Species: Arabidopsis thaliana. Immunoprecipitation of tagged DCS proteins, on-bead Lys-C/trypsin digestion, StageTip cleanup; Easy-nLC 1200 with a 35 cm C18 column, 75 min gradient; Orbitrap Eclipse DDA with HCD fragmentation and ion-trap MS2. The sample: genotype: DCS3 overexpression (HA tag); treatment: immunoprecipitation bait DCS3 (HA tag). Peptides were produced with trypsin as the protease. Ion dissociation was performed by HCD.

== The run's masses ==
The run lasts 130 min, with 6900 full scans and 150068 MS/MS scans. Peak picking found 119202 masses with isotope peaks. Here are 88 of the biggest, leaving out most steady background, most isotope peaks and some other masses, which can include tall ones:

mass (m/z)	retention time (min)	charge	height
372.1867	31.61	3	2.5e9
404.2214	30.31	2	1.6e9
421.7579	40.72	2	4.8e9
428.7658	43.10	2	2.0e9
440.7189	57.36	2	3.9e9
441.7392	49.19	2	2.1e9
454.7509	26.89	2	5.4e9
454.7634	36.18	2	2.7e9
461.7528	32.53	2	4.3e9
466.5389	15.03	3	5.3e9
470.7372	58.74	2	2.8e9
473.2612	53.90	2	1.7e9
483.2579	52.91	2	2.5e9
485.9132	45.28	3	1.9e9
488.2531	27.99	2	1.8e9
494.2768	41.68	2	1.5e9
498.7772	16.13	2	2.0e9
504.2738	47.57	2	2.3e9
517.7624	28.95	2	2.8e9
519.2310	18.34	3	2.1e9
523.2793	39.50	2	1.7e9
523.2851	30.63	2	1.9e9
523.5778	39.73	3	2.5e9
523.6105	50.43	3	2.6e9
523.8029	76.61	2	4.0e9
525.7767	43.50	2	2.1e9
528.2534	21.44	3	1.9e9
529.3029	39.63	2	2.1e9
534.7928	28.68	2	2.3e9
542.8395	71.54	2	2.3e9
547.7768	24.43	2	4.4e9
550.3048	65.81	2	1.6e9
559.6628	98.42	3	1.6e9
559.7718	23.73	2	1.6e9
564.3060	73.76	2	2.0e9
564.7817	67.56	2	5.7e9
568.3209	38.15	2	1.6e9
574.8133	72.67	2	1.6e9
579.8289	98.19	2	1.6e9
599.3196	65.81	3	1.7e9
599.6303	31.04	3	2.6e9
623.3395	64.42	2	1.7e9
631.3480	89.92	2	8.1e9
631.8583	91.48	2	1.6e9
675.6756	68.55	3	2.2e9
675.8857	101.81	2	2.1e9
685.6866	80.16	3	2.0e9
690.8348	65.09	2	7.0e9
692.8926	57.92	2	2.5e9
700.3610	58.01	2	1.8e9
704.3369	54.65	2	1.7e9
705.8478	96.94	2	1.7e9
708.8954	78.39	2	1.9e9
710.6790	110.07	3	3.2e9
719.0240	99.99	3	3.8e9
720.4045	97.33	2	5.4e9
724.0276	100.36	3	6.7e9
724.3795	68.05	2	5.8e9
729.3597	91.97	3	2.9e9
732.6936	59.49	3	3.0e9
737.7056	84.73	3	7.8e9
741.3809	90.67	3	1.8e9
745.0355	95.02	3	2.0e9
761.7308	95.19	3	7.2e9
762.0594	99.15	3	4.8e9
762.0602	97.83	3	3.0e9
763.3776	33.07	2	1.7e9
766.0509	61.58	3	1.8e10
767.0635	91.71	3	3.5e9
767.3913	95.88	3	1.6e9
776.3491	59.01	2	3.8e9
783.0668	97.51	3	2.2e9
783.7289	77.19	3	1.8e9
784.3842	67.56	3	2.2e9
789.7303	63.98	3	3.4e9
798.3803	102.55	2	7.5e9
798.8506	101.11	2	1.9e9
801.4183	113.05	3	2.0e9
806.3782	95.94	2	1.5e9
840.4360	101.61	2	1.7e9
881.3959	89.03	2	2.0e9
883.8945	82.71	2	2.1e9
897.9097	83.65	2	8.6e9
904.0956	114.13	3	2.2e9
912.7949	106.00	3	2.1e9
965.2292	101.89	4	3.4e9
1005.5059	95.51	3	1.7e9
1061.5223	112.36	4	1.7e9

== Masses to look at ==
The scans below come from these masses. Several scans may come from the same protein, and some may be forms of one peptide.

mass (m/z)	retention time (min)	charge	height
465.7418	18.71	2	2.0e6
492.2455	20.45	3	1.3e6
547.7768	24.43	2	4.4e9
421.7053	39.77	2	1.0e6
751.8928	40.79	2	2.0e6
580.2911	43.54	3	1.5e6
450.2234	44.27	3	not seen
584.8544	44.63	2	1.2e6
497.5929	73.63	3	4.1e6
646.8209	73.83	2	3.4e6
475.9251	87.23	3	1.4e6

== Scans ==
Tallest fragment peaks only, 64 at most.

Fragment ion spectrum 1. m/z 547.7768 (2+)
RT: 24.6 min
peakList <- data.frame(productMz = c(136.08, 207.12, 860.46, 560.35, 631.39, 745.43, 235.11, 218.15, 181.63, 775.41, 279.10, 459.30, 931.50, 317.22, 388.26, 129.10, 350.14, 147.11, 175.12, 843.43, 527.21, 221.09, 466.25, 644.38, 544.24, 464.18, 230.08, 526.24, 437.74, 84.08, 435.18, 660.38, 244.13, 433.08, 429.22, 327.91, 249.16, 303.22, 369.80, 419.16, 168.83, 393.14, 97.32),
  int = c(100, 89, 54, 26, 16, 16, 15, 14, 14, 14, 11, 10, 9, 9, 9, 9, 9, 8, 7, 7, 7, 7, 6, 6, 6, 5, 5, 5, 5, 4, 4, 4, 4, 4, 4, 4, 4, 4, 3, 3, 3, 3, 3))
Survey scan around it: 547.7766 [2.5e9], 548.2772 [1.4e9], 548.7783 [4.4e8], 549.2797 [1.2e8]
Fragment annotation: none made
Top candidate: none found

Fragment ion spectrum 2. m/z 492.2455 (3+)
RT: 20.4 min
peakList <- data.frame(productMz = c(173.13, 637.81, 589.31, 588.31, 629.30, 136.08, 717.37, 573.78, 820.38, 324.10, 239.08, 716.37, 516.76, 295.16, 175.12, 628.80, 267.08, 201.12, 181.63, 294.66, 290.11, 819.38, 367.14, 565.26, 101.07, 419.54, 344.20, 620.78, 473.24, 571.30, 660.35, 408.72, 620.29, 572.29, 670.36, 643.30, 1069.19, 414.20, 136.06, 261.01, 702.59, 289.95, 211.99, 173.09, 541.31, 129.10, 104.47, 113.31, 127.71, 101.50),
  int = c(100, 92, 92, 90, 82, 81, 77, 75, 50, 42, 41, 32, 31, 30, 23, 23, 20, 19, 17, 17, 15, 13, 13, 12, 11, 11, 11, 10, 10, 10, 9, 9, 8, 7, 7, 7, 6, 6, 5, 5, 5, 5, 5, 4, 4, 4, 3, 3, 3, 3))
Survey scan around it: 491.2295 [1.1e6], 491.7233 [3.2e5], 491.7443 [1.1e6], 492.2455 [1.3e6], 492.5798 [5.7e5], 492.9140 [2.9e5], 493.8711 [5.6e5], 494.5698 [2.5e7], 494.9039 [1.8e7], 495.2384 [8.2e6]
Fragment annotation: y1 at 175.12, y5(2+) at 344.20, y6(2+) at 408.72, y7(2+) at 473.24, y8(2+) at 516.76, y9(2+) at 573.78, y10(2+) at 637.81, b2 at 201.12, y5-NH3 at 670.36, y9-NH3(2+) at 565.26, y10-H2O(2+) at 628.80, y10-NH3(2+) at 629.30, a2 at 173.13, immonium Q at 101.07
Top candidate: SLQNSEEEQVRR - 0.99

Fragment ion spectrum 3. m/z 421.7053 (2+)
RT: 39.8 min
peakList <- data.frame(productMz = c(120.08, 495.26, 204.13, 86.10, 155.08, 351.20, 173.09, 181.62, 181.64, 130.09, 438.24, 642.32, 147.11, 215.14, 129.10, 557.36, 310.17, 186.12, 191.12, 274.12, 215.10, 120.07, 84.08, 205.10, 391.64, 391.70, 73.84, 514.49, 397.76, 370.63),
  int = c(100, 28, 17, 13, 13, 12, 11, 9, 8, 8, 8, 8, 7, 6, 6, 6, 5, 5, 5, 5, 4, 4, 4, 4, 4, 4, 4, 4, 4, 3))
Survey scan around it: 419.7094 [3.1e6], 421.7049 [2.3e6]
Fragment annotation: y1 at 147.11, y2 at 204.13, y3 at 351.20, y4 at 438.24, y5 at 495.26, y6 at 642.32, y1-H2O at 129.10, y1-NH3 at 130.09, y2-H2O at 186.12, a2 at 173.09, internal FG at 205.10, immonium K-NH3 at 84.08, immonium F at 120.08
Top candidate: EAFGSFGK - 0.98

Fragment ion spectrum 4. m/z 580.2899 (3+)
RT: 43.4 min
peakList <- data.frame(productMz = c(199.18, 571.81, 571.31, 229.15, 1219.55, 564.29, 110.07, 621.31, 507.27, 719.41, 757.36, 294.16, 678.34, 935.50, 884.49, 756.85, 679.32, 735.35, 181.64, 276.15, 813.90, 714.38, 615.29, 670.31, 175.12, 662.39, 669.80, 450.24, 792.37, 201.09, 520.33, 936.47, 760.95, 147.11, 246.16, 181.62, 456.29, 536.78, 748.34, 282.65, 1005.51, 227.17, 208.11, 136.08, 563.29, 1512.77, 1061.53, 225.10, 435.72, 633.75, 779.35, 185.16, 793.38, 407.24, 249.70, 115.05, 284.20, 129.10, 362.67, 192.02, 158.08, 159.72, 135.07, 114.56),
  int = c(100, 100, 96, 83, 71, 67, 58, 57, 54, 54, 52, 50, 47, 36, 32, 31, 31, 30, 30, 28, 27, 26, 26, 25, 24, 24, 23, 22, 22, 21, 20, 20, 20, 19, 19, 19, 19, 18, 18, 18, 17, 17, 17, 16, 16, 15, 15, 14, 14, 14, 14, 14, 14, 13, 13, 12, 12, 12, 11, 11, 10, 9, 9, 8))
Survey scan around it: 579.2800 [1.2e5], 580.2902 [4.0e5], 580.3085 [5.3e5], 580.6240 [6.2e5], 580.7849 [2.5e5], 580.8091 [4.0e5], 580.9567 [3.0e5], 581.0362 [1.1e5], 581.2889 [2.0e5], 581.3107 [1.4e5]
Fragment annotation: y1 at 175.12, y2 at 246.16, y4 at 450.24, y5 at 507.27, y6 at 564.29, y6(2+) at 282.65, y7 at 621.31, y8 at 678.34, y9 at 735.35, y10 at 792.37, y15 at 1219.55, y18(2+) at 756.85, b2 at 227.17, b3 at 284.20, b5 at 520.33, b12 at 1061.53, y16-H2O(2+) at 669.80, y18-NH3(2+) at 748.34, a2 at 199.18, internal GVH at 294.16, internal IGVH at 407.24, immonium H at 110.07, y18(2+)+i at 757.36
Top candidate: IIGVHPADSGGGGGGGGFAR - 0.99

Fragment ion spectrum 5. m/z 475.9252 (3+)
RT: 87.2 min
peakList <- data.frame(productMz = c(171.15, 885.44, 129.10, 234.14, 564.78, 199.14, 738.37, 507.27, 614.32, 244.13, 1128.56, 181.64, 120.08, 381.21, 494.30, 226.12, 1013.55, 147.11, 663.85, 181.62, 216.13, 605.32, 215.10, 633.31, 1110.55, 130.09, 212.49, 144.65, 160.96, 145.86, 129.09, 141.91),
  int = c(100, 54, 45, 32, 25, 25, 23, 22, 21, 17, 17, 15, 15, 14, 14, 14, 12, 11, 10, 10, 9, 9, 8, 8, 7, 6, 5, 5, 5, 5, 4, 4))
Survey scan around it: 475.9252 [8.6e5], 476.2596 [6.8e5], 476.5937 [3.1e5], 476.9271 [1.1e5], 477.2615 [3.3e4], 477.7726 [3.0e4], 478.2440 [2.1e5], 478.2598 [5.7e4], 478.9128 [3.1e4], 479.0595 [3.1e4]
Fragment annotation: y1 at 147.11, y2 at 234.14, y3 at 381.21, y4 at 494.30, y6 at 738.37, y7 at 885.44, y8(2+) at 507.27, y9 at 1128.56, y9(2+) at 564.78, y10(2+) at 614.32, y11(2+) at 663.85, b2 at 199.14, y1-H2O at 129.10, y1-NH3 at 130.09, y2-H2O at 216.13, y9-H2O at 1110.55, y10-H2O(2+) at 605.32, a2 at 171.15, internal VD at 215.10, internal DK at 244.13, immonium F at 120.08
Top candidate: VVVDKFEDLFSK - 0.99

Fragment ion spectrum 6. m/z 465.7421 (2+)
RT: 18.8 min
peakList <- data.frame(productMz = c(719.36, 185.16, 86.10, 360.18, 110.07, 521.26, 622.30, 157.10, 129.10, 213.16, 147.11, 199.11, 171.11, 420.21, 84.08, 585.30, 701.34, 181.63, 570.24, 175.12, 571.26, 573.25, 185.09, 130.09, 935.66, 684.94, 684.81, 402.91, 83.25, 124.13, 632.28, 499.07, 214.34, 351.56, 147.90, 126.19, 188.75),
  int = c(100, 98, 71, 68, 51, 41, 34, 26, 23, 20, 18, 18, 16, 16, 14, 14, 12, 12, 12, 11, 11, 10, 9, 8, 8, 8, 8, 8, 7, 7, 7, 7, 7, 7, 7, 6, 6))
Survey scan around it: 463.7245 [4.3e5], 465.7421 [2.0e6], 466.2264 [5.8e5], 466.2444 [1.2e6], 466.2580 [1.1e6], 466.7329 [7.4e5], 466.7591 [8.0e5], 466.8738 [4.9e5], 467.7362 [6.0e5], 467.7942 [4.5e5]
Fragment annotation: none made
Top candidate: no peptide assigned

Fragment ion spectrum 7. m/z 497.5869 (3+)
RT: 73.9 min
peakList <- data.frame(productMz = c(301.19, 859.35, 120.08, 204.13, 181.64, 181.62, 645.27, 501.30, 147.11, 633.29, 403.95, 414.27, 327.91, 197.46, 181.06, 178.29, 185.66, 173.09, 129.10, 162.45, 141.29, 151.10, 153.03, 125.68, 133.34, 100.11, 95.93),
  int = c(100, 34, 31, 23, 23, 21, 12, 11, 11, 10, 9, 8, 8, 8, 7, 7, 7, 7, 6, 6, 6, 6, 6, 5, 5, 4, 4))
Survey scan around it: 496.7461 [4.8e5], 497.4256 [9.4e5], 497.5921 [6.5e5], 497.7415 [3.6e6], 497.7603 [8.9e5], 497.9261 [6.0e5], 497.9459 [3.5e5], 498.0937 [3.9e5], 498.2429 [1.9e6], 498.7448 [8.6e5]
Fragment annotation: y1 at 147.11, y2 at 204.13, y3 at 301.19, y3(2+) at 151.10, y4 at 414.27, y5 at 501.30, y1-H2O at 129.10, b5-H2O at 645.27, b7-H2O at 859.35, immonium F at 120.08
Top candidate: EDFDRVDLSLPGK - 0.90

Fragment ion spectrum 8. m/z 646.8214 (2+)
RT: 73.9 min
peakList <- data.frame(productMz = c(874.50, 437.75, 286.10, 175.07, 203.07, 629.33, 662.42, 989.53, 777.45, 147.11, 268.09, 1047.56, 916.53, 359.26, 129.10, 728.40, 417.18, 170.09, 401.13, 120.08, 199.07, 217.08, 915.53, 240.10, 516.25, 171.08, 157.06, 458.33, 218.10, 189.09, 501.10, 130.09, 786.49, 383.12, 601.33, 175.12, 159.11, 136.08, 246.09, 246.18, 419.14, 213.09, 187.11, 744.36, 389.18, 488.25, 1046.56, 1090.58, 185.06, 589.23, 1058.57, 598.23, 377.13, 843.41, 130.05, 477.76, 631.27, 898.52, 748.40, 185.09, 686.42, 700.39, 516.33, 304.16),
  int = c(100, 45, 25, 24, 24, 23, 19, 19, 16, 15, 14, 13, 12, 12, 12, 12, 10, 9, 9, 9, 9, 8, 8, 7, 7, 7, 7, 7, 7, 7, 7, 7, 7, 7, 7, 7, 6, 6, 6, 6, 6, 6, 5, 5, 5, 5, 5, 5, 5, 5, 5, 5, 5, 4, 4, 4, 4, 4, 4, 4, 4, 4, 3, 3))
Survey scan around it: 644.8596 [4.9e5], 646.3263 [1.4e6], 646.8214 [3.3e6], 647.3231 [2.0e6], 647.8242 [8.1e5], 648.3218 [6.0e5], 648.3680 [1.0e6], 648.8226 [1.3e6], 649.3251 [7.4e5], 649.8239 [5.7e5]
Fragment annotation: y1 at 147.11, y2 at 246.18, y3 at 359.26, y4 at 458.33, y6 at 662.42, y7 at 777.45, y8 at 874.50, y8(2+) at 437.75, y9 at 989.53, y10 at 1090.58, b2 at 203.07, b4 at 419.14, y1-H2O at 129.10, y1-NH3 at 130.09, b2-H2O at 185.06, b3-H2O at 286.10, b4-H2O at 401.13, a2 at 175.07, internal ST-H2O at 171.08, internal DP-CO at 185.09, internal ST at 189.09, internal TD-H2O at 199.07, internal DP at 213.09, internal TD at 217.08, internal GFV at 304.16, internal PDGF at 417.18, internal PDGFV at 516.25, internal PDGFVL at 629.33, immonium F at 120.08
Top candidate: DSTDPDGFVLVK - 0.99

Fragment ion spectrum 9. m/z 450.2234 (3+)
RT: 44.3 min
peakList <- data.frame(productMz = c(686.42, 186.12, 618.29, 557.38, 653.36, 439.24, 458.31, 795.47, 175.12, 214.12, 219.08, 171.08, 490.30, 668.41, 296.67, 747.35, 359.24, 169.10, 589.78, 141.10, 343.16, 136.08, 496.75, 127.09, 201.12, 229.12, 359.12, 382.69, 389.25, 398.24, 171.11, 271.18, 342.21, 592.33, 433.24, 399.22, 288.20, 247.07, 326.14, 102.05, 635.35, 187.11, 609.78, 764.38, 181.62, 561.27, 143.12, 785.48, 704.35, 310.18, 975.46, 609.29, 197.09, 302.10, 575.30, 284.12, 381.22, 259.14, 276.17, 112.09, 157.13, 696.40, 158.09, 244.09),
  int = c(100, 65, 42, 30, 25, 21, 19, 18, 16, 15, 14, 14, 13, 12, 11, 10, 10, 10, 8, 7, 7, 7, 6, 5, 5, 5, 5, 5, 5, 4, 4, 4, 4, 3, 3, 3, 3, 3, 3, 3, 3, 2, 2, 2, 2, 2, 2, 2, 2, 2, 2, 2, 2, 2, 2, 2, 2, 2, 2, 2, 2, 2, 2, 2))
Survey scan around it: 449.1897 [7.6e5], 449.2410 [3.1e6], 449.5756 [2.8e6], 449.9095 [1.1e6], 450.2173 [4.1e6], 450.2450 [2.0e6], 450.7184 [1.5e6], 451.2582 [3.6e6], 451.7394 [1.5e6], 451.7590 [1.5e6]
Fragment annotation: y1 at 175.12, y4 at 592.33, y4(2+) at 296.67, y6 at 764.38, y6(2+) at 382.69, y7(2+) at 439.24, y8(2+) at 496.75, y9(2+) at 561.27, y10(2+) at 589.78, y11(2+) at 618.29, b2 at 171.11, y1-NH3 at 158.09, y4-NH3 at 575.30, y6-NH3 at 747.35, y8-NH3 at 975.46, y11-H2O(2+) at 609.29, y11-NH3(2+) at 609.78, a2 at 143.12, internal GGE at 244.09, internal GED at 302.10, internal GGED at 359.12, immonium E at 102.05, immonium R-NH3 at 112.09
Top candidate: LGGEDIGDNFRR - 0.99

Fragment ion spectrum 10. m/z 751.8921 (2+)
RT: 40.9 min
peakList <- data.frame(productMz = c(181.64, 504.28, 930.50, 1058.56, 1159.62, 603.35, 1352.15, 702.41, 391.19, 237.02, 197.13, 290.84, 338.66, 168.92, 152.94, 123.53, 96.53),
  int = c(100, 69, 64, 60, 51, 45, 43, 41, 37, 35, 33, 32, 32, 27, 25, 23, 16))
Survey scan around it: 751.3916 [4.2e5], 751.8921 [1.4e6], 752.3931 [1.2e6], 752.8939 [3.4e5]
Fragment annotation: y3 at 391.19, y4 at 504.28, y5 at 603.35, y6 at 702.41, y8 at 930.50, y9 at 1058.56, y10 at 1159.62, b2-H2O at 197.13
Top candidate: ITETQNNVVITDR - 0.99

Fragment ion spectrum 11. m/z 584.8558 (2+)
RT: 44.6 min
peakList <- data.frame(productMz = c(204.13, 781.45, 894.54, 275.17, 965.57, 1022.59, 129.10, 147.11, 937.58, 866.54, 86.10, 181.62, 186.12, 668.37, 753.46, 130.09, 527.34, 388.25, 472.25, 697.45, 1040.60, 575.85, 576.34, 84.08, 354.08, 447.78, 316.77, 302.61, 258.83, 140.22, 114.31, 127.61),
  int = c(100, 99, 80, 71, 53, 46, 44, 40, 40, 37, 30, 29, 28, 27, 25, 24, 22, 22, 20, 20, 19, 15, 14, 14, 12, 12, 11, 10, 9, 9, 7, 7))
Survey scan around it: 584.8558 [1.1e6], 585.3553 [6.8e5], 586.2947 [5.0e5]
Fragment annotation: y1 at 147.11, y2 at 204.13, y3 at 275.17, y4 at 388.25, y7 at 697.45, y10(2+) at 527.34, b4 at 472.25, b6 at 668.37, b7 at 781.45, b8 at 894.54, b9 at 965.57, b10 at 1022.59, y1-H2O at 129.10, y1-NH3 at 130.09, y2-H2O at 186.12, a7 at 753.46, a8 at 866.54, a9 at 937.58, parent-H2O(2+) at 575.85, parent-NH3(2+) at 576.34, immonium K-NH3 at 84.08, immonium L/I at 86.10
Top candidate: DTVRPVILAGK - 0.99

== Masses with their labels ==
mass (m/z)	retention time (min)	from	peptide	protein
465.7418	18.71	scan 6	unlabelled	-
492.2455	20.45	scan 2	SLQNSEEEQVRR	KOC1
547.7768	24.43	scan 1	unlabelled	-
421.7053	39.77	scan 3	EAFGSFGK	RBG6
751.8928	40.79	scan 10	ITETQNNVVITDR	PFK7
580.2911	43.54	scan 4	IIGVHPADSGGGGGGGGFAR	RBG6
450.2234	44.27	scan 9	LGGEDIGDNFRR	LPA1
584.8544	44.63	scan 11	DTVRPVILAGK	LPA1
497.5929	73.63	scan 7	EDFDRVDLSLPGK	BXL7
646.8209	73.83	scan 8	DSTDPDGFVLVK	KOC1
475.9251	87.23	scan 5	VVVDKFEDLFSK	KOC1

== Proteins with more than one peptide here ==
- Scans 2, 5 and 8: 3 peptides of Protein KINASE OF THE OUTER CHLOROPLAST MEMBRANE 1 (KOC1, Q8RWX4). These scans cover residues 86-97, 305-316 and 375-386 of its 611 residues.
- Scans 3 and 4: 2 peptides of Small ribosomal subunit protein mS86 (RBG6, Q9FZ84). These scans cover residues 54-61 and 106-125 of its 155 residues.
- Scans 9 and 11: 2 peptides of Protein LOW PSII ACCUMULATION 1, chloroplastic (LPA1, Q9SRY4). These scans cover residues 173-184 and 296-306 of its 453 residues.